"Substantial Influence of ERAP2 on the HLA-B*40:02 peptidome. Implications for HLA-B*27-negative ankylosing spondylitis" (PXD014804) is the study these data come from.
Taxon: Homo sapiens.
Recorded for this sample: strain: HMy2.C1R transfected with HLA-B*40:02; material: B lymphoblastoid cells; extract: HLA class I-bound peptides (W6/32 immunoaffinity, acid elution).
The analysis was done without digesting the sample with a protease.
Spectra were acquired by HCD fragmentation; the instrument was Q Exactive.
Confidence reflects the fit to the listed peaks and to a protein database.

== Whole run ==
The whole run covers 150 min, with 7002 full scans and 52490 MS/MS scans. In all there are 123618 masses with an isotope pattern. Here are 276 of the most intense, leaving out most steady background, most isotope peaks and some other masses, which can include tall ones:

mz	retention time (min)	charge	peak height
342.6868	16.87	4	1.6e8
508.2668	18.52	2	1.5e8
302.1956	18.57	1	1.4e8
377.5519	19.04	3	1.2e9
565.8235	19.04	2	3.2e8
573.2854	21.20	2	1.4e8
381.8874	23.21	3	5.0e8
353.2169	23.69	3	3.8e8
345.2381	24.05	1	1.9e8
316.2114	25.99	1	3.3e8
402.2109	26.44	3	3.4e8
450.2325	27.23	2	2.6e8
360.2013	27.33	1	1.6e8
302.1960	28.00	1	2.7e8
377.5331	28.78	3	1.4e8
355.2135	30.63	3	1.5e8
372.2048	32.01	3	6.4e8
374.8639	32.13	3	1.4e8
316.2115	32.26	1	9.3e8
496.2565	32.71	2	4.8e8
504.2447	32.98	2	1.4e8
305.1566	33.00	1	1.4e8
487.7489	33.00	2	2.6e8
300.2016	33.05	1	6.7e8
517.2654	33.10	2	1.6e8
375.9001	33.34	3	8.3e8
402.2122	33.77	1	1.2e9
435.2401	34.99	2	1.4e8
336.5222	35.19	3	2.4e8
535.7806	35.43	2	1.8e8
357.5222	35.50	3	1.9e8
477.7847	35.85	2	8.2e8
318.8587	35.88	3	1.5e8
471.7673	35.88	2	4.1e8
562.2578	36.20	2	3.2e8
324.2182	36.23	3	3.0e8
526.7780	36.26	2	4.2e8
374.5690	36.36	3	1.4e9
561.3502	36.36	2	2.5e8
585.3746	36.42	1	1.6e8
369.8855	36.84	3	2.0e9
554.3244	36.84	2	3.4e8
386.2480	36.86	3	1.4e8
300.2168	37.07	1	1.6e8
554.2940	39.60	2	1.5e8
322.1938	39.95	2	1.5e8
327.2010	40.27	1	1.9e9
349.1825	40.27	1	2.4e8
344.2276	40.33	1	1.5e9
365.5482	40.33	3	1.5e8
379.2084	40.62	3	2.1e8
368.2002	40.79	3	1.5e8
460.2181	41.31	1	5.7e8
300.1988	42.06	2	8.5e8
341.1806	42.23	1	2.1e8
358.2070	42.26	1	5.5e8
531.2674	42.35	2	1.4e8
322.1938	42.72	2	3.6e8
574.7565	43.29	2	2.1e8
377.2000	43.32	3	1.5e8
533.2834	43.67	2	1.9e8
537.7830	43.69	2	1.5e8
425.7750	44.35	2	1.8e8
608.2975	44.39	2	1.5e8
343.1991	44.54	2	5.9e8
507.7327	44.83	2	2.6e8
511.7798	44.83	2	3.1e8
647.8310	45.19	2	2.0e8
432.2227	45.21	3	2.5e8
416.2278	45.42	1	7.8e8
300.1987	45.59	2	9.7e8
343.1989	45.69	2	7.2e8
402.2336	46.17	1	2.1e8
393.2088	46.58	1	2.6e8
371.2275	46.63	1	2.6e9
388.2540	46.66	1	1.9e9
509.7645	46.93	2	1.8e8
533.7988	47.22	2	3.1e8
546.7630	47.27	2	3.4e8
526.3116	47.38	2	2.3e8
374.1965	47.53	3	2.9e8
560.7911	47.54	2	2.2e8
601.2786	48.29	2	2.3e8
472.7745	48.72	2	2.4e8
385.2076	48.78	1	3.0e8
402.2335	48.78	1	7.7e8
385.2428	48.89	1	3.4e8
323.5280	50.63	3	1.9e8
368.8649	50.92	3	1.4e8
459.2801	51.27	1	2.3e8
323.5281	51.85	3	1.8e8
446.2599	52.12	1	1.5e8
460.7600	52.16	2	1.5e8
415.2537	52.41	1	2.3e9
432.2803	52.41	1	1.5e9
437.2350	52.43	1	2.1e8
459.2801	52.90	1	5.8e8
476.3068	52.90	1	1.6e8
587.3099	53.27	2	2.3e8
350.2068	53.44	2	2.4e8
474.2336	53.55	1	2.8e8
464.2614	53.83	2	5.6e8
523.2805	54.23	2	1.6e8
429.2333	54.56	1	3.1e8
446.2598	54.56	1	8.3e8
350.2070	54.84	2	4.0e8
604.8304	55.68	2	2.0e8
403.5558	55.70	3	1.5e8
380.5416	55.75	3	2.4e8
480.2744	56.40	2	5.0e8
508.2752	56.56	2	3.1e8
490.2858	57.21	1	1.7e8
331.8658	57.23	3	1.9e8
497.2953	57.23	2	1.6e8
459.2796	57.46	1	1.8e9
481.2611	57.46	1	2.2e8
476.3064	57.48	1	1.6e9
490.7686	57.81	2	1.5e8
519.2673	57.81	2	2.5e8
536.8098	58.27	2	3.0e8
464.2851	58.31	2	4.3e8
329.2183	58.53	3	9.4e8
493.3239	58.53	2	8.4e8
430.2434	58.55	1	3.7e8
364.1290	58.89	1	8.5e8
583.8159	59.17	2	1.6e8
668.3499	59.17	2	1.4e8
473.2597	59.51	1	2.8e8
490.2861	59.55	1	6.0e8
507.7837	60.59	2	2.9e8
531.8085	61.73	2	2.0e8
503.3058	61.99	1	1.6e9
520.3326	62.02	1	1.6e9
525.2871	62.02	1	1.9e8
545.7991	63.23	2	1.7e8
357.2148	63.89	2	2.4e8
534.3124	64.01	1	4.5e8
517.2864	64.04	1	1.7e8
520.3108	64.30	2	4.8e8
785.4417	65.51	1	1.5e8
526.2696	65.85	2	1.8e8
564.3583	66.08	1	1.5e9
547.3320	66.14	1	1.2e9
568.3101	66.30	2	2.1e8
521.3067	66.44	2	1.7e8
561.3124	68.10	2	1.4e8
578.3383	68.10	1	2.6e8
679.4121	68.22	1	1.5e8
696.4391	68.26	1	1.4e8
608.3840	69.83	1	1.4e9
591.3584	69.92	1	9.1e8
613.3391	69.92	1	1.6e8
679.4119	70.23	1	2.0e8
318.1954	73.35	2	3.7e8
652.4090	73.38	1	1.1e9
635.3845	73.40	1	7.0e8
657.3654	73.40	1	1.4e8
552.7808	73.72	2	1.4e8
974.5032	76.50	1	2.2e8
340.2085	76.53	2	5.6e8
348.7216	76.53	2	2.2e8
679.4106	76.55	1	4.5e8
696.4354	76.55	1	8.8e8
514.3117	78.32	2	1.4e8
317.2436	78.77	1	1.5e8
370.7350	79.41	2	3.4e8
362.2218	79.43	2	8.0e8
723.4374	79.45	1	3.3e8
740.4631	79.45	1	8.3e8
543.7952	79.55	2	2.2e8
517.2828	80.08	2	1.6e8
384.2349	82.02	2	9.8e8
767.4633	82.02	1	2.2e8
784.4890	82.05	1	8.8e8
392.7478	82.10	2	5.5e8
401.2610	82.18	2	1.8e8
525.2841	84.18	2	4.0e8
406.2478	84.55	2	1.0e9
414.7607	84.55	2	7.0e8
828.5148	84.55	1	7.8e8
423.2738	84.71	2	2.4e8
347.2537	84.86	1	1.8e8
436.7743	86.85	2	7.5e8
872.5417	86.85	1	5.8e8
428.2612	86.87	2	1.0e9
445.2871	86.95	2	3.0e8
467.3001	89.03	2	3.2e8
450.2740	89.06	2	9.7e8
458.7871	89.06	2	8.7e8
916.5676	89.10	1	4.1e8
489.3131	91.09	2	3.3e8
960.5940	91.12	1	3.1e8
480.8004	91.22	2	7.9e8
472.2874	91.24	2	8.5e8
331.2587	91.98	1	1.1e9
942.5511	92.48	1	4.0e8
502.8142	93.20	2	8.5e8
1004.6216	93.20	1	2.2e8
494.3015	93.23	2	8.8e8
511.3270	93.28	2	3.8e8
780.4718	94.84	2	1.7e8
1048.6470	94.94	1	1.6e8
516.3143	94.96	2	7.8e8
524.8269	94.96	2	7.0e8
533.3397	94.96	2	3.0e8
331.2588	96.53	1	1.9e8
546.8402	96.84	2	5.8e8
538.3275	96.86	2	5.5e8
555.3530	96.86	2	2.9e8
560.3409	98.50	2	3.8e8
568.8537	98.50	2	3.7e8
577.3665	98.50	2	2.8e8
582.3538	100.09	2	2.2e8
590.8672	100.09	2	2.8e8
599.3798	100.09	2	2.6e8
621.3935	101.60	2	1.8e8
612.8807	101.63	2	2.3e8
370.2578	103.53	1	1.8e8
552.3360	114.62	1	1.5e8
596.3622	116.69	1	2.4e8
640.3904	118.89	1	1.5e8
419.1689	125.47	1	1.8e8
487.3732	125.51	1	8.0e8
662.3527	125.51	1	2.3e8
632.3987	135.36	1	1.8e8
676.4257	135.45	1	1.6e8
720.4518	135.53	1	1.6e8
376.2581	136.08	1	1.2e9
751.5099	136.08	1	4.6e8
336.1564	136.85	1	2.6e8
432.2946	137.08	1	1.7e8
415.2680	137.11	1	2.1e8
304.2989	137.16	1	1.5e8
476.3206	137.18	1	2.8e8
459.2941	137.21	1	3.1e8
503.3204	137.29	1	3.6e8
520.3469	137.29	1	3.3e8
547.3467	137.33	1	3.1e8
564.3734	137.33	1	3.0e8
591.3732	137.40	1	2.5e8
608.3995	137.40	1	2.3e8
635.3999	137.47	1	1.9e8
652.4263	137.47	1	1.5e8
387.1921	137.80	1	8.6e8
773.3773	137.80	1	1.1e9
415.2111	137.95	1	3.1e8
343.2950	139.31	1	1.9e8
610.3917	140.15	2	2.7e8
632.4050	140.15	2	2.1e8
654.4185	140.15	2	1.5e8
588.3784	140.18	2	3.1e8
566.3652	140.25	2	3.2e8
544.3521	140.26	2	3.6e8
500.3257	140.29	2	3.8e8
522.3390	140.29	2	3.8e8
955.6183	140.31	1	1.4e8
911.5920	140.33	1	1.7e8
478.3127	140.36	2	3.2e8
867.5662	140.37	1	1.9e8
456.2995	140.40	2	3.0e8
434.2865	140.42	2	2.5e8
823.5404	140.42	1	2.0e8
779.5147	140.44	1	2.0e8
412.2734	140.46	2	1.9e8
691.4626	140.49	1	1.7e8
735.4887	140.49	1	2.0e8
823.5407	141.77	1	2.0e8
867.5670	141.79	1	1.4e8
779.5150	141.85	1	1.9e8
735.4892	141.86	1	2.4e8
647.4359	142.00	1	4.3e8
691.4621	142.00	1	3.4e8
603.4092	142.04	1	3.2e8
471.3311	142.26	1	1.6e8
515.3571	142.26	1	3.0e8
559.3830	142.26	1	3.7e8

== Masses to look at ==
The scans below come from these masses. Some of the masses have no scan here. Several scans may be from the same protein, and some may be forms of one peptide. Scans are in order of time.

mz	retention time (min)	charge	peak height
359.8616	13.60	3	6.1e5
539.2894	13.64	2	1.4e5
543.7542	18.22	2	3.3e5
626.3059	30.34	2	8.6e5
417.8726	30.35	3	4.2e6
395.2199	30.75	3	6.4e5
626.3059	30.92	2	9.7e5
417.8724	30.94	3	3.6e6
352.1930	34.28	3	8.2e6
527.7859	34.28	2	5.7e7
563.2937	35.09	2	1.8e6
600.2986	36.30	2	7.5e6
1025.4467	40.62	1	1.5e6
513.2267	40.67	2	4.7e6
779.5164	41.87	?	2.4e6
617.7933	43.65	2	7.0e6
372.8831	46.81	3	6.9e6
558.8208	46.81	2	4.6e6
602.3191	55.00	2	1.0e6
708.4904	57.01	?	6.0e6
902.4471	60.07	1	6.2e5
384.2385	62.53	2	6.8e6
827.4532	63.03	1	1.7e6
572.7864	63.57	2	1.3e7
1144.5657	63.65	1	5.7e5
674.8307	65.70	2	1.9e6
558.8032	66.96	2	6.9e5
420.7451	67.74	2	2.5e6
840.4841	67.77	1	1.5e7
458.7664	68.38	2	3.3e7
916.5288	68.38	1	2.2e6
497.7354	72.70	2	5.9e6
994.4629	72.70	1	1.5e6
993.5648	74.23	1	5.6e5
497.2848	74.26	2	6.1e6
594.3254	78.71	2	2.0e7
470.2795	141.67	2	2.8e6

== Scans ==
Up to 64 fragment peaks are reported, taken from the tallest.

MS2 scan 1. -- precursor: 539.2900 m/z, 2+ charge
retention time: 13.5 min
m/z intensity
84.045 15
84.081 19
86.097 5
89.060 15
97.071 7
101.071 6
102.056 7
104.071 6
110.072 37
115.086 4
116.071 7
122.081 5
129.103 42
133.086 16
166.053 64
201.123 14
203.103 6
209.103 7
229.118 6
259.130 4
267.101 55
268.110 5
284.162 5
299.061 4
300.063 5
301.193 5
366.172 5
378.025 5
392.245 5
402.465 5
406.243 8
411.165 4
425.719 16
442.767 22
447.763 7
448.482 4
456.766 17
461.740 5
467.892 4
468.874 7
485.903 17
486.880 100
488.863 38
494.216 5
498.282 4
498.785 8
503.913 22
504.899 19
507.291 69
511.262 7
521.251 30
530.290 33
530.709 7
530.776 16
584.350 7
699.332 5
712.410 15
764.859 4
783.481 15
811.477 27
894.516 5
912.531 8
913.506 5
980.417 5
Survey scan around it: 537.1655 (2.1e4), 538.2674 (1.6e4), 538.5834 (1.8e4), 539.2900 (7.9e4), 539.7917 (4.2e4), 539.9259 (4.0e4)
Assignments: 84.045 = imm(E-H2O) | 84.081 = imm(K-NH3) | 101.071 = imm(Q) | 102.056 = imm(E) | 166.053 = y1 | 201.123 = a2 | 203.103 = y2-CH4SO | 229.118 = b2 | 267.101 = y2 | 366.172 = y3 | 406.243 = b7^2 | 447.763 = b8-H2O^2 | 456.766 = b8^2 | 507.291 = precursor-CH4SO^2 | 530.290 = precursor-H2O^2 | 530.776 = precursor-NH3^2 | 584.350 = b5 | 712.410 = b6 | 783.481 = a7 | 811.477 = b7 | 894.516 = b8-H2O | 912.531 = b8
Sequence: VERAKQVTM[Oxidation]
Estimated confidence: 0.99

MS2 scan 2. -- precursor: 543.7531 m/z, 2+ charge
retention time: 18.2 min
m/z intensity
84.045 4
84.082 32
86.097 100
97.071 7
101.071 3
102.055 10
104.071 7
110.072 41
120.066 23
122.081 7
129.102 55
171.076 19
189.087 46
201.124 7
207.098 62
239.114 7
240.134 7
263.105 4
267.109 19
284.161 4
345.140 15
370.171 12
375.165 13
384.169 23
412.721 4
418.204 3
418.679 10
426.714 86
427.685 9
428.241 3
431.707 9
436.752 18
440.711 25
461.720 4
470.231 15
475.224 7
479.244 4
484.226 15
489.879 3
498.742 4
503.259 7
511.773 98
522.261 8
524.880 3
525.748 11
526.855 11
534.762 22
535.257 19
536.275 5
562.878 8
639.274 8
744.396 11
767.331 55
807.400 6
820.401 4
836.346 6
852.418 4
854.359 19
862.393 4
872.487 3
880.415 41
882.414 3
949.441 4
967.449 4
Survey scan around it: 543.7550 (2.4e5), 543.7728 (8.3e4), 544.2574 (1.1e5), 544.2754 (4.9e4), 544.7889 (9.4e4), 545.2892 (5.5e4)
Assignments: 84.045 = imm(E-H2O) | 84.082 = imm(K-NH3) | 86.097 = imm(L/I) | 102.055 = y1-H2O | 110.072 = imm(H) | 120.066 = y1 | 189.087 = y2-H2O | 201.124 = internal IS | 207.098 = y2 | 239.114 = a2 | 267.109 = b2 | 375.165 = b7-H2O^2 | 384.169 = b7^2 | 431.707 = b8-H2O^2 | 440.711 = b8^2 | 475.224 = y9^2 | 484.226 = b9^2 | 639.274 = b5 | 767.331 = b7 | 820.401 = y8 | 852.418 = a8 | 862.393 = b8-H2O | 880.415 = b8 | 949.441 = y9 | 967.449 = b9
Sequence: HEKEDGAIST
Estimated confidence: 0.90

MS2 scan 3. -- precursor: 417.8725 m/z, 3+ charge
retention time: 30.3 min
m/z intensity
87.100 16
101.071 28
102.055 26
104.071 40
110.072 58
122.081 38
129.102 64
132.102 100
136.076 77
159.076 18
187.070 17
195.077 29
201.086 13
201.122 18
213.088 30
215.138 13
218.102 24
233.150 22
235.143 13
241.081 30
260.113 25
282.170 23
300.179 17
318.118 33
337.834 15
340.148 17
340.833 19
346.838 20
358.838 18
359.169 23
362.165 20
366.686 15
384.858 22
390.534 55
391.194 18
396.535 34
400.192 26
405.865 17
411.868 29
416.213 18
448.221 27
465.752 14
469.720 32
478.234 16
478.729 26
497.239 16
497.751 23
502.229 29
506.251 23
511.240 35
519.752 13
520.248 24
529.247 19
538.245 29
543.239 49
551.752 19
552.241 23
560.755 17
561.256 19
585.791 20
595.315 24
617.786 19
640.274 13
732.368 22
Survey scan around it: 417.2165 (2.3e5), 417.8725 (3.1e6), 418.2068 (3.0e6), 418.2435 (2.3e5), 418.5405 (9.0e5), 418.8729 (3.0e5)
Assignments: 101.071 = a1 | 102.055 = imm(E) | 110.072 = imm(H) | 132.102 = y1 | 136.076 = imm(Y) | 215.138 = y2-H2O | 233.150 = y2 | 241.081 = b2-NH3 | 340.148 = b3-NH3 | 366.686 = y6^2 | 411.868 = precursor-H2O^3 | 448.221 = y7^2 | 497.751 = y8^2 | 502.229 = b4-H2O | 520.248 = b4 | 551.752 = b9-H2O^2 | 552.241 = b9-NH3^2 | 560.755 = b9^2 | 561.256 = b9^2 isotope | 595.315 = y5 | 640.274 = b5-NH3 | 732.368 = y6
Sequence: QEVYHKSM[Oxidation]TL
Estimated confidence: 0.99

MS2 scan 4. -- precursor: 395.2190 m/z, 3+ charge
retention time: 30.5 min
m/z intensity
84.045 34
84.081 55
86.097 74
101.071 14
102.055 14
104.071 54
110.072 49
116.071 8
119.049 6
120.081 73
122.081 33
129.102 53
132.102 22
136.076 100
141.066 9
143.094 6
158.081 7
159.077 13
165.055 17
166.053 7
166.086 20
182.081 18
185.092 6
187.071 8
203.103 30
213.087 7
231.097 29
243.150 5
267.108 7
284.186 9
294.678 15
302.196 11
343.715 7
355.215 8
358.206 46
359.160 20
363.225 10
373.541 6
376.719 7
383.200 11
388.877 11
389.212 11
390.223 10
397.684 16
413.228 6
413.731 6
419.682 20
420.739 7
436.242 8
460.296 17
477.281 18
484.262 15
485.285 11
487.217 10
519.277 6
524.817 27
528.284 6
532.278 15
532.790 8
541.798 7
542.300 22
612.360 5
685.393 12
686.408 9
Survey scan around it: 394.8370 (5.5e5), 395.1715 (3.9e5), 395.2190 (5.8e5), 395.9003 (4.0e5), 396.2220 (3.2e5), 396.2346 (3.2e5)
Assignments: 84.045 = imm(E-H2O) | 84.081 = imm(K-NH3) | 86.097 = imm(L/I) | 102.055 = y1-H2O | 110.072 = imm(H) | 203.103 = a2 | 213.087 = b2-H2O | 231.097 = b2 | 363.225 = y6^2 | 389.212 = precursor-H2O^3 | 413.228 = y3 | 420.739 = y7^2 | 477.281 = y8^2 | 484.262 = y4 | 532.790 = b9^2 | 541.798 = y9^2 | 612.360 = y5
Sequence: TEIDLKAHRT
Estimated confidence: 0.99

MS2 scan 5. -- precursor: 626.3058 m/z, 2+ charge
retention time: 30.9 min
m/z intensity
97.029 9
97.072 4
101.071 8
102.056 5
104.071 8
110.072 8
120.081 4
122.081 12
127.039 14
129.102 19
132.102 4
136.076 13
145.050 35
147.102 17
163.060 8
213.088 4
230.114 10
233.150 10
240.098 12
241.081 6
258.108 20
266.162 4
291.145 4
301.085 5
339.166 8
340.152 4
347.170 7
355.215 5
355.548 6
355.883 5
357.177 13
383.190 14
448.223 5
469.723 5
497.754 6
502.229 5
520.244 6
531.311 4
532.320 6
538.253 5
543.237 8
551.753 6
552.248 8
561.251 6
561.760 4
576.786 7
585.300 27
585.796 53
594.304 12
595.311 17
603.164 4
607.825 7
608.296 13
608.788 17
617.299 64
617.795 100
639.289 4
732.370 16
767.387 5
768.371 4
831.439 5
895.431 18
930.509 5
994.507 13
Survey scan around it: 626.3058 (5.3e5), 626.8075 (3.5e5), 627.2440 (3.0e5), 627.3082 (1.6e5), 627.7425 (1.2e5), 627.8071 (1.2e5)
The same neutral mass as scan 3, in a different charge state. Shared peaks include that scan's b4, y1, y2, y5, y6, y7^2 and y8^2.
Assignments: 101.071 = a1 | 102.056 = imm(E) | 110.072 = imm(H) | 132.102 = y1 | 136.076 = imm(Y) | 230.114 = a2 | 233.150 = y2 | 240.098 = b2-H2O | 241.081 = b2-NH3 | 258.108 = b2 | 266.162 = internal HK | 339.166 = b3-H2O | 340.152 = b3-NH3 | 357.177 = b3 | 448.223 = y7^2 | 497.754 = y8^2 | 502.229 = b4-H2O | 520.244 = b4 | 531.311 = y5-CH4SO | 551.753 = b9-H2O^2 | 552.248 = b9-NH3^2 | 594.304 = precursor-CH4SO^2 | 595.311 = y5 | 617.299 = precursor-H2O^2 | 617.795 = precursor-NH3^2 | 639.289 = b5-H2O | 732.370 = y6 | 767.387 = b6-H2O | 768.371 = b6-NH3 | 831.439 = y7-CH4SO | 895.431 = y7 | 930.509 = y8-CH4SO | 994.507 = y8
Sequence: QEVYHKSM[Oxidation]TL
Estimated confidence: 0.99

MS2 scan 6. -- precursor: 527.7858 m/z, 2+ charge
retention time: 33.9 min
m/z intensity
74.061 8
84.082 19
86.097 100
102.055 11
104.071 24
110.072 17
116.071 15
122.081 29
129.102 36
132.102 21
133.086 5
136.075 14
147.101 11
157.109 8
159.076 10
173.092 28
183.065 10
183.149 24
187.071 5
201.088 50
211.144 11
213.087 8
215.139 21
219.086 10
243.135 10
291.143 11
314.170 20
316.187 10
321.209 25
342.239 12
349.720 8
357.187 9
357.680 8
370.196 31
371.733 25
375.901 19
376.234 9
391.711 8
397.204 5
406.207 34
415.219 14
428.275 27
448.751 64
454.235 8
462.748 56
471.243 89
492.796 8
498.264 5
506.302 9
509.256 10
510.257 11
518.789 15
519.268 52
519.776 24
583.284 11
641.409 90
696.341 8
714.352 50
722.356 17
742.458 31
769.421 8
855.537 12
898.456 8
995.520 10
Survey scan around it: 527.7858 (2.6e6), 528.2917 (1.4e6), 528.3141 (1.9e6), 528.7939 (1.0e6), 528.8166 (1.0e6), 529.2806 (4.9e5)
Assignments: 86.097 = imm(L/I) | 102.055 = imm(E) | 132.102 = y1 | 316.187 = y3 | 357.187 = b3 | 370.196 = b6^2 | 454.235 = b4 | 519.268 = precursor-NH3^2 | 583.284 = b5 | 722.356 = b6-NH3 | 769.421 = y7 | 898.456 = y8
Sequence: REAPERPSL
Estimated confidence: 0.99

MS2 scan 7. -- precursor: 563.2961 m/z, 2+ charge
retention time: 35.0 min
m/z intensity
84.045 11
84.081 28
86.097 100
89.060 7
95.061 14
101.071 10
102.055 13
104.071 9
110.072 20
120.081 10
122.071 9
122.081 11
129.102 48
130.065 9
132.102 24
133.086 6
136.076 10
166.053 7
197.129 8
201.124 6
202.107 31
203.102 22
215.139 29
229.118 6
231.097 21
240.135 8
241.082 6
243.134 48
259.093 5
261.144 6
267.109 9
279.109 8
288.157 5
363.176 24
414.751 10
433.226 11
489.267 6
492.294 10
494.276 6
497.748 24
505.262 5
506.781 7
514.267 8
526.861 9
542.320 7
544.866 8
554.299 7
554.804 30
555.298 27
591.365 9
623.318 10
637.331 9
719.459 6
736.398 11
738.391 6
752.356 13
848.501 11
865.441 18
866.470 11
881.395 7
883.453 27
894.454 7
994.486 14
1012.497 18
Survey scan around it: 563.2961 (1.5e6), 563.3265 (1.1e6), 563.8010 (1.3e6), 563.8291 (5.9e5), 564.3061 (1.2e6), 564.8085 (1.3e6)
Assignments: 84.045 = imm(E-H2O) | 84.081 = imm(K-NH3) | 86.097 = imm(L/I) | 102.055 = imm(E) | 110.072 = imm(H) | 132.102 = y1 | 215.139 = a2 | 243.134 = b2 | 261.144 = y2 | 433.226 = b7^2 | 494.276 = internal KEHV | 497.748 = b8^2 | 637.331 = b5 | 736.398 = b6 | 865.441 = b7 | 883.453 = y7 | 994.486 = b8 | 1012.497 = y8
Sequence: IEKEHVEEI
Estimated confidence: 0.90

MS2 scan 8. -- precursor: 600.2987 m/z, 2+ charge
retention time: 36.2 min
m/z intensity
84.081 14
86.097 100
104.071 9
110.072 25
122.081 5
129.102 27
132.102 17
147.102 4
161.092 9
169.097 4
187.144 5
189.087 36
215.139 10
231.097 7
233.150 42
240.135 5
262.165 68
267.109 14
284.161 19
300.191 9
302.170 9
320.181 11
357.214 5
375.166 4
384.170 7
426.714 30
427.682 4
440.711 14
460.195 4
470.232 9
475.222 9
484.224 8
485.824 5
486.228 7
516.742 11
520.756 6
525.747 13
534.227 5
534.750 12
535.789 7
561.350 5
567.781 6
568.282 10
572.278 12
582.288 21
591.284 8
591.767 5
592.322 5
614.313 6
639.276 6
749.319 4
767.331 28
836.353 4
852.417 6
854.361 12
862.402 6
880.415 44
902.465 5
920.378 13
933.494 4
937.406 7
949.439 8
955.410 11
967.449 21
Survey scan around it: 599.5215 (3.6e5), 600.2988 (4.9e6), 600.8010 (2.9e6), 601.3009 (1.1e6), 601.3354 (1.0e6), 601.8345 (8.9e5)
Compared with scan 2, the neutral mass is about 113.09 Da heavier. The peaks in common include scan 2's b2, b5, b7, b7^2, b8, b8^2, b9 and b9^2. Moved by the same mass: scan 2's y1 to 233.150 (y2 here), y2 to 320.181 (y3 here), y8 to 933.494 (y9 here).
Assignments: 84.081 = imm(K-NH3) | 86.097 = imm(L/I) | 110.072 = imm(H) | 132.102 = y1 | 161.092 = internal ST-CO | 189.087 = internal ST | 215.139 = y2-H2O | 233.150 = y2 | 267.109 = b2 | 302.170 = y3-H2O | 320.181 = y3 | 375.166 = b7-H2O^2 | 384.170 = b7^2 | 440.711 = b8^2 | 475.222 = b9-H2O^2 | 484.224 = b9^2 | 525.747 = b10-H2O^2 | 534.750 = b10^2 | 639.276 = b5 | 749.319 = b7-H2O | 767.331 = b7 | 852.417 = a8 | 862.402 = b8-H2O | 880.415 = b8 | 933.494 = y9 | 949.439 = b9-H2O | 967.449 = b9
Sequence: HEKEDGAISTI
Estimated confidence: 0.99

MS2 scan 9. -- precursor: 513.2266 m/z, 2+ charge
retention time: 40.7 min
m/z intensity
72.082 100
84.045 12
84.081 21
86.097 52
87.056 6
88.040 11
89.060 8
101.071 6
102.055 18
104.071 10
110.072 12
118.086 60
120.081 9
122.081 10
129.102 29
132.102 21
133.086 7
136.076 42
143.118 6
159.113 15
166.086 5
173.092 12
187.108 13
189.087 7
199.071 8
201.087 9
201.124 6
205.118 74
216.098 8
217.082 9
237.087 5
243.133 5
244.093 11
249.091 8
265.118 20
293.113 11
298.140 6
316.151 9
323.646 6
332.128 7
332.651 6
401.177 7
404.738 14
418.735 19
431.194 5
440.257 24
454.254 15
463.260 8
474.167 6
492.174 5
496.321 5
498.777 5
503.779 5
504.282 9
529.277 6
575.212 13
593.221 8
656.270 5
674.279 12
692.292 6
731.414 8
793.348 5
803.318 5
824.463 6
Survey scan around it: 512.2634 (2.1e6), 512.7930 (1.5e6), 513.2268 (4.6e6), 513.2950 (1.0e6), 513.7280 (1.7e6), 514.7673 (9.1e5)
Assignments: 72.082 = imm(V) | 84.045 = imm(E-H2O) | 87.056 = a1 | 102.055 = imm(E) | 118.086 = y1 | 187.108 = y2-H2O | 205.118 = y2 | 216.098 = a2 | 244.093 = b2 | 316.151 = y3-H2O | 474.167 = b4-H2O | 492.174 = b4 | 575.212 = b5-H2O | 593.221 = b5 | 674.279 = b6-H2O | 692.292 = b6 | 803.318 = b7-H2O
Sequence: NETM[Oxidation]TVESV
Estimated confidence: 0.99

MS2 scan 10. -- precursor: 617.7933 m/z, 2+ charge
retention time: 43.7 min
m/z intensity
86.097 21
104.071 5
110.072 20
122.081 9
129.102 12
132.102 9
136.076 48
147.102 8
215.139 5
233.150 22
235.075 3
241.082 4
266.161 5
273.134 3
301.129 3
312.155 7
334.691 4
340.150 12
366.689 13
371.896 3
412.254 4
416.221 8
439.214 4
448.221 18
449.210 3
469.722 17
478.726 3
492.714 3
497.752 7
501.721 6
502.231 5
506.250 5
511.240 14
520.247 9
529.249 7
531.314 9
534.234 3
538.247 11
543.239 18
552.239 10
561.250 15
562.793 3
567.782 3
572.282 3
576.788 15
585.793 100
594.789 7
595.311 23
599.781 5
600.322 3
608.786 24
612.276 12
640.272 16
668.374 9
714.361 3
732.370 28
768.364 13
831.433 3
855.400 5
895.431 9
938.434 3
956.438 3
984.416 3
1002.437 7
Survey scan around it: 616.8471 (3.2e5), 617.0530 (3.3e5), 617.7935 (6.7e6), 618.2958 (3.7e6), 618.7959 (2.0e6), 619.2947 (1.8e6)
Against scan 3, this peptide measures about 17.02 Da lighter. Shared peaks include that scan's y1, y2, y5, y6, y6^2, y7^2 and y8^2. Moved by the same mass, divided by the ion's charge: that scan's b9^2 to 552.239.
Assignments: 86.097 = imm(L/I) | 110.072 = imm(H) | 132.102 = y1 | 136.076 = imm(Y) | 215.139 = y2-H2O | 233.150 = y2 | 235.075 = internal SM[Oxidation] | 241.082 = b2 | 266.161 = internal HK | 273.134 = internal YH-CO | 301.129 = internal YH | 312.155 = a3 | 334.691 = y6-CH4SO^2 | 340.150 = b3 | 366.689 = y6^2 | 416.221 = y7-CH4SO^2 | 439.214 = y7-H2O^2 | 448.221 = y7^2 | 449.210 = y4-H2O | 492.714 = b8-H2O^2 | 497.752 = y8^2 | 501.721 = b8^2 | 531.314 = y5-CH4SO | 543.239 = b9-H2O^2 | 552.239 = b9^2 | 585.793 = precursor-CH4SO^2 | 595.311 = y5 | 608.786 = precursor-H2O^2 | 612.276 = a5 | 640.272 = b5 | 668.374 = y6-CH4SO | 714.361 = y6-H2O | 732.370 = y6 | 768.364 = b6 | 831.433 = y7-CH4SO | 855.400 = b7 | 895.431 = y7 | 938.434 = b8-CH4SO | 984.416 = b8-H2O | 1002.437 = b8
Sequence: [Gln->pyro-Glu]-QEVYHKSM[Oxidation]TL
Estimated confidence: 0.99

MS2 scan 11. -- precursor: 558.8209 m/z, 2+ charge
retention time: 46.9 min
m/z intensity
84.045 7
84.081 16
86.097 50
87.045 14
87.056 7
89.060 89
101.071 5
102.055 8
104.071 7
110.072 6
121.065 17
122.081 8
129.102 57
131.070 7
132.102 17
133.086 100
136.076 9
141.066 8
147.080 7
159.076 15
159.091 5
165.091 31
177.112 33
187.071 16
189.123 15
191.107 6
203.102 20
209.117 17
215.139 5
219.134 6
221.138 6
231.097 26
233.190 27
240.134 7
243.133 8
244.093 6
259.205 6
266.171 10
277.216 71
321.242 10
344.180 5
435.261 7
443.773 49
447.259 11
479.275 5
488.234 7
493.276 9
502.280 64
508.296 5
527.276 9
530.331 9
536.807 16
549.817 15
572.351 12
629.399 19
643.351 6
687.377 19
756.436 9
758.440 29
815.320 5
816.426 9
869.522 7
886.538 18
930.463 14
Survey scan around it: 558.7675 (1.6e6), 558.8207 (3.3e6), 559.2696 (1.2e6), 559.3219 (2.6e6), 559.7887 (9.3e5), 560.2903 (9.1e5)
Assignments: 84.045 = imm(E-H2O) | 84.081 = imm(K-NH3) | 86.097 = imm(L/I) | 102.055 = imm(E) | 132.102 = y1 | 203.102 = a2 | 231.097 = b2 | 435.261 = y7-NH3^2 | 443.773 = y7^2 | 488.234 = b4 | 493.276 = b8^2 | 508.296 = y8^2 | 530.331 = y4 | 549.817 = precursor-H2O^2 | 629.399 = y5 | 758.440 = y6 | 869.522 = y7-NH3 | 886.538 = y7
Sequence: TEKEVERIL
Estimated confidence: 0.90

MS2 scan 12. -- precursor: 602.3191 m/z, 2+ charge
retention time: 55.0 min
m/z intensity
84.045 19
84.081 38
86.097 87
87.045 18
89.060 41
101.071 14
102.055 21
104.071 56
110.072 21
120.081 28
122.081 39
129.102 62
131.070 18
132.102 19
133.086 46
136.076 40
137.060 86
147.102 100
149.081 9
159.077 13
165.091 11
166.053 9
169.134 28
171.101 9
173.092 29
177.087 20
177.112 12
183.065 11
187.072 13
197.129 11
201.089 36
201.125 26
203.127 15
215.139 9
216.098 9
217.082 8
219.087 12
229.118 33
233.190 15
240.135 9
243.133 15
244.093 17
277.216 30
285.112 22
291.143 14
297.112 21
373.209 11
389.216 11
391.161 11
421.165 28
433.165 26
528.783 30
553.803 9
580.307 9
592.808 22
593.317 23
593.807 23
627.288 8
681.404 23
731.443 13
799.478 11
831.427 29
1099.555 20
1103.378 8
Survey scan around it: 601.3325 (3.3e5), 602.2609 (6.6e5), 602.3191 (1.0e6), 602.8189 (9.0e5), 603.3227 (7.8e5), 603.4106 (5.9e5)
Assignments: 84.045 = imm(E-H2O) | 84.081 = imm(K-NH3) | 86.097 = imm(L/I) | 102.055 = imm(E) | 159.077 = y2-H2O | 173.092 = a2 | 177.087 = y2 | 201.089 = b2 | 373.209 = y4 | 593.317 = precursor-H2O^2 | 593.807 = precursor-NH3^2 | 831.427 = b7
Sequence: AELEKLM[Oxidation]PVSA
Estimated confidence: 0.90

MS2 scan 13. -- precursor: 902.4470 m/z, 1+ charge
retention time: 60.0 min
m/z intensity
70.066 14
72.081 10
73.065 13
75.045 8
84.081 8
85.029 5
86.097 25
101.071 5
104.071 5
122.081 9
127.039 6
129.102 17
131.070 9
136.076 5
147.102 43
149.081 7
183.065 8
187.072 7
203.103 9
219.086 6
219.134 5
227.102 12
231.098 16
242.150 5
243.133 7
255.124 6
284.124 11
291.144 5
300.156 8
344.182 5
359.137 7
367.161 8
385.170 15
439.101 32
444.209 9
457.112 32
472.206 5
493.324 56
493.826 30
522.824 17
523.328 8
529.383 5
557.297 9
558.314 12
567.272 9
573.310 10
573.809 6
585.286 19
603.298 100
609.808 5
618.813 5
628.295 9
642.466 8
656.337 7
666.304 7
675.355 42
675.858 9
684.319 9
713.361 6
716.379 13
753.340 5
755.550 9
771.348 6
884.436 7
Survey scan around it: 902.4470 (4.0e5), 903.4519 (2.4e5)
Assignments: 70.066 = imm(P) | 86.097 = imm(L/I) | 187.072 = b2 | 219.134 = y2 | 284.124 = internal PEG | 300.156 = b3 | 385.170 = internal PEGT | 472.206 = internal PEGTS | 585.286 = y6-H2O | 603.298 = y6 | 666.304 = b7-H2O | 684.319 = b7 | 716.379 = y7 | 753.340 = b8-H2O | 771.348 = b8 | 884.436 = precursor-H2O
Sequence: GELPEGTSI
Estimated confidence: 0.99

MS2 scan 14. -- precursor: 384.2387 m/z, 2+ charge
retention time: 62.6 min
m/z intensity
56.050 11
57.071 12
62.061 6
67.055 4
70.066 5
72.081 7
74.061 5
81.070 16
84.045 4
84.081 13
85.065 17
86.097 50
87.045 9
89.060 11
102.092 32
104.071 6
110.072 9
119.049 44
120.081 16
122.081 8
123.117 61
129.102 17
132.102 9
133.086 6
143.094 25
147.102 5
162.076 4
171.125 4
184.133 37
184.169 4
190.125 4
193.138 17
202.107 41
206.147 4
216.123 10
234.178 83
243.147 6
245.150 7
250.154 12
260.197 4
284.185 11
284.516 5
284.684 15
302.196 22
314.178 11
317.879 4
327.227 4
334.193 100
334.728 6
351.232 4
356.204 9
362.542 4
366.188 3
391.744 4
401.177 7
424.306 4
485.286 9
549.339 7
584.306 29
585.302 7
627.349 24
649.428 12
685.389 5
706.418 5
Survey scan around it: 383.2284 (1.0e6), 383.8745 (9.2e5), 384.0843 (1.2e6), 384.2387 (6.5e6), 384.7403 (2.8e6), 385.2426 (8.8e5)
Assignments: none
Sequence: no reliable match

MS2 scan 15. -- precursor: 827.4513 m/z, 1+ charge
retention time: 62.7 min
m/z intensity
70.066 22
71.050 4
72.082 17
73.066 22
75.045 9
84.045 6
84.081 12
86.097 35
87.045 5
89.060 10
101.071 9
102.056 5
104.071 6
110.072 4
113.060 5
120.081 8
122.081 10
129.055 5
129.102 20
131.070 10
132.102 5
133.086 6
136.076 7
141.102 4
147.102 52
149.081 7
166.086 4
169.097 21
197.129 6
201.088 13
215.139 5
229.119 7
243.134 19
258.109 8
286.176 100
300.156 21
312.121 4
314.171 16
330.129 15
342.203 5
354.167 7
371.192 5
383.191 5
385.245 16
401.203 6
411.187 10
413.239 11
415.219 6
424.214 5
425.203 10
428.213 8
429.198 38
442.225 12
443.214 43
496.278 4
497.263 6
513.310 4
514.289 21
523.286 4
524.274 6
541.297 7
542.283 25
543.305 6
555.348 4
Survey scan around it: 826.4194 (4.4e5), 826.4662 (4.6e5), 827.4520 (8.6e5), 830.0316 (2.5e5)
Assignments: 70.066 = imm(P) | 72.082 = imm(V) | 84.045 = imm(E-H2O) | 86.097 = imm(L/I) | 102.056 = imm(E) | 141.102 = internal PA-CO | 169.097 = internal PA | 197.129 = internal VP | 201.088 = internal EA | 215.139 = a2 | 229.119 = internal EV | 243.134 = b2 | 286.176 = y3 | 300.156 = internal AEV | 312.121 = internal EAE-H2O | 314.171 = b3 | 330.129 = internal EAE | 385.245 = y4 | 415.219 = a4 | 425.203 = b4-H2O | 429.198 = internal EAEV | 443.214 = b4 | 496.278 = y5-H2O | 514.289 = y5 | 524.274 = b5-H2O | 542.283 = b5
Sequence: IEAEVPAV
Estimated confidence: 0.50

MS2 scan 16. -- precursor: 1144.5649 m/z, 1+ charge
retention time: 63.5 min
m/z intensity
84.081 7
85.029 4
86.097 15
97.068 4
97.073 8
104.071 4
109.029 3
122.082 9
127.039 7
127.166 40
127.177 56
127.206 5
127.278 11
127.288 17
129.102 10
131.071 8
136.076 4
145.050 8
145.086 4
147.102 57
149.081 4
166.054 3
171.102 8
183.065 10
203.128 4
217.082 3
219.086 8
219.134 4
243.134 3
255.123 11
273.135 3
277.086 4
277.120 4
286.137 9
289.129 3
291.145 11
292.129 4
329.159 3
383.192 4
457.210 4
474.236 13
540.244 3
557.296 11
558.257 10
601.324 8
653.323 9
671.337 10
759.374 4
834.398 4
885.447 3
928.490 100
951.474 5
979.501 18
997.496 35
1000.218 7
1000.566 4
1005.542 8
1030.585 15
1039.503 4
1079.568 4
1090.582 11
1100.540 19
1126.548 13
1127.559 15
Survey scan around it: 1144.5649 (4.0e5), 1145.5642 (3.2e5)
Assignments: 86.097 = imm(L/I) | 136.076 = imm(Y) | 217.082 = b2 | 457.210 = y3 | 474.236 = b4 | 558.257 = b5-NH3 | 653.323 = y5-H2O | 671.337 = y5 | 834.398 = b7-NH3 | 928.490 = y7 | 979.501 = b8 | 1039.503 = y8-H2O | 1126.548 = precursor-H2O | 1127.559 = precursor-NH3
Sequence: SETRTIYQF
Estimated confidence: 0.98

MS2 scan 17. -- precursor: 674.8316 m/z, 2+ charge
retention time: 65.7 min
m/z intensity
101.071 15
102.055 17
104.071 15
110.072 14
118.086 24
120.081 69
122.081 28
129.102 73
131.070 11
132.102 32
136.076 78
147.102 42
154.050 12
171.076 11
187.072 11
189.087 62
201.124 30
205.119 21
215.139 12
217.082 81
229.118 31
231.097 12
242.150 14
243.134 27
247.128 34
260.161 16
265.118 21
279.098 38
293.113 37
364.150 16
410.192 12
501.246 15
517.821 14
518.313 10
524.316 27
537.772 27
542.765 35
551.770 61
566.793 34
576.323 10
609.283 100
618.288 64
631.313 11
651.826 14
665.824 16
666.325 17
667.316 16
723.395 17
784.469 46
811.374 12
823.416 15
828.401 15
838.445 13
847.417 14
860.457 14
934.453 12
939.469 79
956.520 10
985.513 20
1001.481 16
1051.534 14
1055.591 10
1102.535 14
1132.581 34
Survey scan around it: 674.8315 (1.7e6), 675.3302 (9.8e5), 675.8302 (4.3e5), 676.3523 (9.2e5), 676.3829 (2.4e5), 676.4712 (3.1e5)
Assignments: 102.055 = imm(E) | 120.081 = imm(F) | 132.102 = y1 | 136.076 = imm(Y) | 189.087 = a2 | 217.082 = b2 | 229.118 = y2-H2O | 247.128 = y2 | 279.098 = internal YD | 364.150 = b3 | 410.192 = y3 | 542.765 = b9-H2O^2 | 551.770 = b9^2 | 566.793 = y9^2 | 609.283 = b10^2 | 631.313 = y10^2 | 665.824 = precursor-H2O^2 | 666.325 = precursor-H2O^2 isotope | 667.316 = b5 | 811.374 = b7 | 838.445 = y7 | 939.469 = b8 | 985.513 = y8 | 1102.535 = b9 | 1132.581 = y9
Sequence: SEFFRSGKYDL
Estimated confidence: 0.99

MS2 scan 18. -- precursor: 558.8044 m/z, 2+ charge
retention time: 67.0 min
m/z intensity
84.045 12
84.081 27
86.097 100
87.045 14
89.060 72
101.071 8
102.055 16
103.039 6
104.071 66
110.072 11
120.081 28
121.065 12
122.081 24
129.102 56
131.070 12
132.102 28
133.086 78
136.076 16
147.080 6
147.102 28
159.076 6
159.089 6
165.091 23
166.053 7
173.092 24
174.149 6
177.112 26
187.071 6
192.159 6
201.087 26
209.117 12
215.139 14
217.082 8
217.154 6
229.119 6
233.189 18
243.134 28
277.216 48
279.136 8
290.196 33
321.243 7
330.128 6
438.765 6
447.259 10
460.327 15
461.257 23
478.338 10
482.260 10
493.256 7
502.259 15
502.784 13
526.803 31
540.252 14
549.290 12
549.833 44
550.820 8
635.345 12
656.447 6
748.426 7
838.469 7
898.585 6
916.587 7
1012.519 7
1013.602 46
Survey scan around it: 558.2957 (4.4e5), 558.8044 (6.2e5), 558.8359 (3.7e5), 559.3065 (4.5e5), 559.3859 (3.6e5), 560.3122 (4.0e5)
Assignments: 84.045 = a1 | 84.081 = imm(K-NH3) | 86.097 = imm(L/I) | 101.071 = imm(Q) | 102.055 = imm(E) | 132.102 = y1 | 215.139 = y2-CH4SO | 279.136 = y2 | 438.765 = y7^2 | 482.260 = b4 | 493.256 = b8^2 | 526.803 = precursor-CH4SO^2 | 635.345 = y5 | 748.426 = y6 | 838.469 = b7
Sequence: [Gln->pyro-Glu]-QEKIDKLM[Oxidation]I
Estimated confidence: 0.95

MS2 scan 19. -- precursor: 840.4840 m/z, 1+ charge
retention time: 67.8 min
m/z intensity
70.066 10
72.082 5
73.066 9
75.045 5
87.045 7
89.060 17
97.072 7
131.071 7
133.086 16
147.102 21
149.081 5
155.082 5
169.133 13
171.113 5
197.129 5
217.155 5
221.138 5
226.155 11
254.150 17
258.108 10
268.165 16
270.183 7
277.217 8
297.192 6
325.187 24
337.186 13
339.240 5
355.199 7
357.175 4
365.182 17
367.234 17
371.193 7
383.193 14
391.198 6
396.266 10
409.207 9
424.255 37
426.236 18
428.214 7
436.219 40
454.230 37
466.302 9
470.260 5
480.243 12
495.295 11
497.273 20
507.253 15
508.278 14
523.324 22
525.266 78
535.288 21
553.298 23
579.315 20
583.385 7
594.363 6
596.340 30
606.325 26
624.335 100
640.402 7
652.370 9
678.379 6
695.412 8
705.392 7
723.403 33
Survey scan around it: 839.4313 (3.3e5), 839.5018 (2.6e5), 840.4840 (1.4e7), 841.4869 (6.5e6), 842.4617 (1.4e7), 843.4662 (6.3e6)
Assignments: 70.066 = imm(P) | 72.082 = imm(V) | 217.155 = y2 | 254.150 = internal GPV | 258.108 = b3 | 268.165 = internal PVA | 270.183 = internal VAV | 325.187 = internal GPVA | 367.234 = internal PVAV | 383.193 = internal EGPV | 426.236 = a5 | 436.219 = b5-H2O | 454.230 = b5 | 466.302 = internal PVAVV | 497.273 = a6 | 507.253 = b6-H2O | 525.266 = b6 | 583.385 = y6 | 596.340 = a7 | 606.325 = b7-H2O | 624.335 = b7 | 640.402 = y7 | 695.412 = a8 | 705.392 = b8-H2O | 723.403 = b8
Sequence: AEGPVAVVV
Estimated confidence: 0.99

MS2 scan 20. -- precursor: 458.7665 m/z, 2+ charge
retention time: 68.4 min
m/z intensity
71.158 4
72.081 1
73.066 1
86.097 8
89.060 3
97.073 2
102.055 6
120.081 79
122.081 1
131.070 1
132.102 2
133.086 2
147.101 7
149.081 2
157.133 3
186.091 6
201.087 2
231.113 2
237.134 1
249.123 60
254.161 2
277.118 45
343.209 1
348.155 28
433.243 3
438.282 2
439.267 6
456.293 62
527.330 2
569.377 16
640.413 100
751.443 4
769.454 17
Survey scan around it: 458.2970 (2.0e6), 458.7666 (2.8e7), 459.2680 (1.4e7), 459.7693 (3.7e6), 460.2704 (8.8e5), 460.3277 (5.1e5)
Assignments: 86.097 = imm(L/I) | 102.055 = imm(E) | 120.081 = imm(F) | 132.102 = y1 | 201.087 = internal EA | 249.123 = a2 | 254.161 = internal PR | 277.118 = b2 | 348.155 = b3 | 438.282 = y4-H2O | 439.267 = y4-NH3 | 456.293 = y4 | 569.377 = y5 | 640.413 = y6 | 751.443 = y7-H2O | 769.454 = y7
Sequence: FEAIPRAL
Estimated confidence: 0.99

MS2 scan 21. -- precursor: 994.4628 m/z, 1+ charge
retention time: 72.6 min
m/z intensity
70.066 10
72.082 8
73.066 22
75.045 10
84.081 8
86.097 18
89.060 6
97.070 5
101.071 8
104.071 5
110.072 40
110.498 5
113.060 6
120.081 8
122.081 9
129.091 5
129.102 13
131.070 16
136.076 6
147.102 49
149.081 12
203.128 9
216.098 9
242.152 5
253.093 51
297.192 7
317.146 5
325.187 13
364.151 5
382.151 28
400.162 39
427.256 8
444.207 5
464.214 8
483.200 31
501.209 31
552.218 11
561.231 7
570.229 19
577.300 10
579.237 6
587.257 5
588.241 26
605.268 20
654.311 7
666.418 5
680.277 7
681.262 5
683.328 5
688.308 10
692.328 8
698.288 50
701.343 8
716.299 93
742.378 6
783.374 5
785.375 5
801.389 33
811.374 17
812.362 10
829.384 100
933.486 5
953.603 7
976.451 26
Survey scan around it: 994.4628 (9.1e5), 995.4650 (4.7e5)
Assignments: 86.097 = imm(L/I) | 101.071 = imm(Q) | 110.072 = imm(H) | 120.081 = imm(F) | 216.098 = internal SQ | 242.152 = internal QI | 253.093 = b2 | 317.146 = internal TSQ | 364.151 = internal DFT | 400.162 = b3 | 464.214 = internal FTSQ | 483.200 = b4-H2O | 501.209 = b4 | 570.229 = b5-H2O | 577.300 = y5-H2O | 588.241 = b5 | 688.308 = a6 | 698.288 = b6-H2O | 716.299 = b6 | 742.378 = y6 | 801.389 = a7 | 811.374 = b7-H2O | 812.362 = b7-NH3 | 829.384 = b7 | 976.451 = precursor-H2O
Sequence: HDFTSQIF
Estimated confidence: 0.99

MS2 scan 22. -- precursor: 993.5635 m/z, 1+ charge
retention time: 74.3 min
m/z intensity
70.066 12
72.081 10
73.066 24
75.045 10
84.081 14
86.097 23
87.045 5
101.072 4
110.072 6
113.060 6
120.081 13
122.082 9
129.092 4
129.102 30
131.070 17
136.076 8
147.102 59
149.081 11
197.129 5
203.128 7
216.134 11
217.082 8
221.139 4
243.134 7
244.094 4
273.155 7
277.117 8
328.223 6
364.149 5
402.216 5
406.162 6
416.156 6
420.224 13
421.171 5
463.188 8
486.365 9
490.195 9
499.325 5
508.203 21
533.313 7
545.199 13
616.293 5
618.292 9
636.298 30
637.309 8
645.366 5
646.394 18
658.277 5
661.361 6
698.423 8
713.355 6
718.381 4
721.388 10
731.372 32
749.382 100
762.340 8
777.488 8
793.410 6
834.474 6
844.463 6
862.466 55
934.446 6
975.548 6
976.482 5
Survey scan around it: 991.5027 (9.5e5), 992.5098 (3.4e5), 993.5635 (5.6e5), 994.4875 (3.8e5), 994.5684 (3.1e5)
Assignments: 84.081 = imm(K-NH3) | 86.097 = imm(L/I) | 120.081 = imm(F) | 216.134 = internal SK | 217.082 = b2 | 273.155 = internal GSK | 277.117 = internal EF | 364.149 = b3 | 420.224 = internal FGSK | 421.171 = b4 | 486.365 = y4 | 490.195 = b5-H2O | 508.203 = b5 | 618.292 = b6-H2O | 636.298 = b6 | 721.388 = a7 | 731.372 = b7-H2O | 749.382 = b7 | 777.488 = y7 | 834.474 = a8 | 844.463 = b8-H2O | 862.466 = b8 | 975.548 = precursor-H2O
Sequence: SEFGSKIIL
Estimated confidence: 0.99

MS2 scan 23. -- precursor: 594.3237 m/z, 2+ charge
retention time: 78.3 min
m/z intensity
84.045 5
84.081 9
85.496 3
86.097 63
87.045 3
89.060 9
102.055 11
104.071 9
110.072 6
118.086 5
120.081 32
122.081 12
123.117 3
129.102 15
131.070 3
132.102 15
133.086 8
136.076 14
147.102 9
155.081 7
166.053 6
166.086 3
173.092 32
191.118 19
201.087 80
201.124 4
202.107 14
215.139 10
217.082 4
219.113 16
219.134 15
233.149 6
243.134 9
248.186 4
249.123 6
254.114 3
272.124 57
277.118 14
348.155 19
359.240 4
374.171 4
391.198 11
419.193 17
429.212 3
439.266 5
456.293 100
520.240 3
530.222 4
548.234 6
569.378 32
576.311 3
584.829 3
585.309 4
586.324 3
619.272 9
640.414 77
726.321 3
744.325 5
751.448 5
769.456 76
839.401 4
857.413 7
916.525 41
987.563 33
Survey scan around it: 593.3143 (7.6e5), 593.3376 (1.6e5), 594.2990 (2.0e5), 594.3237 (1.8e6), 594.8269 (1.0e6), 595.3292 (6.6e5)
Relative to scan 20, the neutral mass is about 271.11 Da heavier. Recurring here: scan 20's y1, y4, y5, y6 and y7. Shifted by that mass: that scan's b2 to 548.234 (b5 here), b3 to 619.272 (b6 here).
Assignments: 84.045 = imm(E-H2O) | 86.097 = imm(L/I) | 102.055 = imm(E) | 120.081 = imm(F) | 132.102 = y1 | 173.092 = a2 | 191.118 = internal AF-CO | 201.087 = b2 | 219.113 = internal AF | 249.123 = internal FE-CO | 254.114 = b3-H2O | 272.124 = b3 | 277.118 = internal FE | 348.155 = internal EAF | 359.240 = y3 | 391.198 = a4 | 419.193 = b4 | 439.266 = y4-NH3 | 456.293 = y4 | 520.240 = a5 | 530.222 = b5-H2O | 548.234 = b5 | 569.378 = y5 | 619.272 = b6 | 640.414 = y6 | 751.448 = y7-H2O | 769.456 = y7 | 916.525 = y8 | 987.563 = y9
Sequence: AEAFEAIPRAL
Estimated confidence: 0.99

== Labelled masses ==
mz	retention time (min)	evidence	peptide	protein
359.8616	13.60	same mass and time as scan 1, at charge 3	VERAKQVTM[Oxidation]	TLE1 (or a close relative)
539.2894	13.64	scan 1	VERAKQVTM[Oxidation]	TLE1 (or a close relative)
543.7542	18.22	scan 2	HEKEDGAIST	CCT8
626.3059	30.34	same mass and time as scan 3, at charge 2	QEVYHKSM[Oxidation]TL	PSMA5
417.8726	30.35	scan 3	QEVYHKSM[Oxidation]TL	PSMA5
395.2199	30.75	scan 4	TEIDLKAHRT	ZNF598
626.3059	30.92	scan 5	QEVYHKSM[Oxidation]TL	PSMA5
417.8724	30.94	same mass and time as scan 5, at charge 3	QEVYHKSM[Oxidation]TL	PSMA5
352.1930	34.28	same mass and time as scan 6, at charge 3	REAPERPSL	NSMCE4A
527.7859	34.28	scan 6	REAPERPSL	NSMCE4A
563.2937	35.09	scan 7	IEKEHVEEI	RUVBL1
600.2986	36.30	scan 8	HEKEDGAISTI	CCT8
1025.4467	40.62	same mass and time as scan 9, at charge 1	NETM[Oxidation]TVESV	PSMA5
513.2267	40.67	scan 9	NETM[Oxidation]TVESV	PSMA5
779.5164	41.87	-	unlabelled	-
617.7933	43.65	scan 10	[Gln->pyro-Glu]-QEVYHKSM[Oxidation]TL	PSMA5
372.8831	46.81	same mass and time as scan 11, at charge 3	TEKEVERIL	NSMCE4A
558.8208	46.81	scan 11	TEKEVERIL	NSMCE4A
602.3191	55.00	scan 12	AELEKLM[Oxidation]PVSA	MPHOSPH8
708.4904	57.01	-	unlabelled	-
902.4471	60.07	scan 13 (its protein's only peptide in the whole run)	GELPEGTSI	PURB (rests on one peptide)
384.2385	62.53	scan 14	unlabelled	-
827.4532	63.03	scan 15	IEAEVPAV (only a guess)	CCT8, if the peptide is right
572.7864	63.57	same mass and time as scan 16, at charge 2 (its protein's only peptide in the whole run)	SETRTIYQF	PTPN22 (rests on one peptide)
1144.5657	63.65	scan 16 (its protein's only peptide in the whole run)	SETRTIYQF	PTPN22 (rests on one peptide)
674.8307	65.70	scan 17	SEFFRSGKYDL	ENO1
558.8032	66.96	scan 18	[Gln->pyro-Glu]-QEKIDKLM[Oxidation]I	ENO1
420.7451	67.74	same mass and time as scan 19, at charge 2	AEGPVAVVV	ZNF598
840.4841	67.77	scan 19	AEGPVAVVV	ZNF598
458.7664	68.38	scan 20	FEAIPRAL	CCT8
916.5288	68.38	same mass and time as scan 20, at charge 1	FEAIPRAL	CCT8
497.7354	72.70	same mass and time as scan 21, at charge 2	HDFTSQIF	TLE1 (or a close relative)
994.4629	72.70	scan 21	HDFTSQIF	TLE1 (or a close relative)
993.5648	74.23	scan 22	SEFGSKIIL	CKAP5
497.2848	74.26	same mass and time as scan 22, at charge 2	SEFGSKIIL	CKAP5
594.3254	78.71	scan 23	AEAFEAIPRAL	CCT8
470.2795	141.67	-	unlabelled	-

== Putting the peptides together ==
- Scans 1 and 21: 2 peptides of Transducin-like enhancer protein 1 (TLE1, Q04724). These scans cover residues 108-116 and 654-661 of its 770 residues. Each could also come from a close relative.
- Scans 2, 8, 20 and 23: 4 peptides of T-complex protein 1 subunit theta (CCT8, P50990). These scans cover residues 365-375 and 442-452 of its 548 residues. Scan 15 may belong here too.
- Scans 3, 5, 9 and 10: 2 peptides of Proteasome subunit alpha type-5 (PSMA5, P28066). These scans cover residues 104-112 and 182-191 of its 241 residues.
- Scans 4 and 19: 2 peptides of E3 ubiquitin-protein ligase ZNF598 (ZNF598, Q86UK7). These scans cover residues 258-267 and 625-633 of its 904 residues.
- Scans 6 and 11: 2 peptides of Non-structural maintenance of chromosomes element 4 homolog A (NSMCE4A, Q9NXX6). These scans cover residues 47-55 and 263-271 of its 385 residues.
- Scans 17 and 18: 2 peptides of Alpha-enolase (ENO1, P06733). These scans cover residues 87-95 and 249-259 of its 434 residues.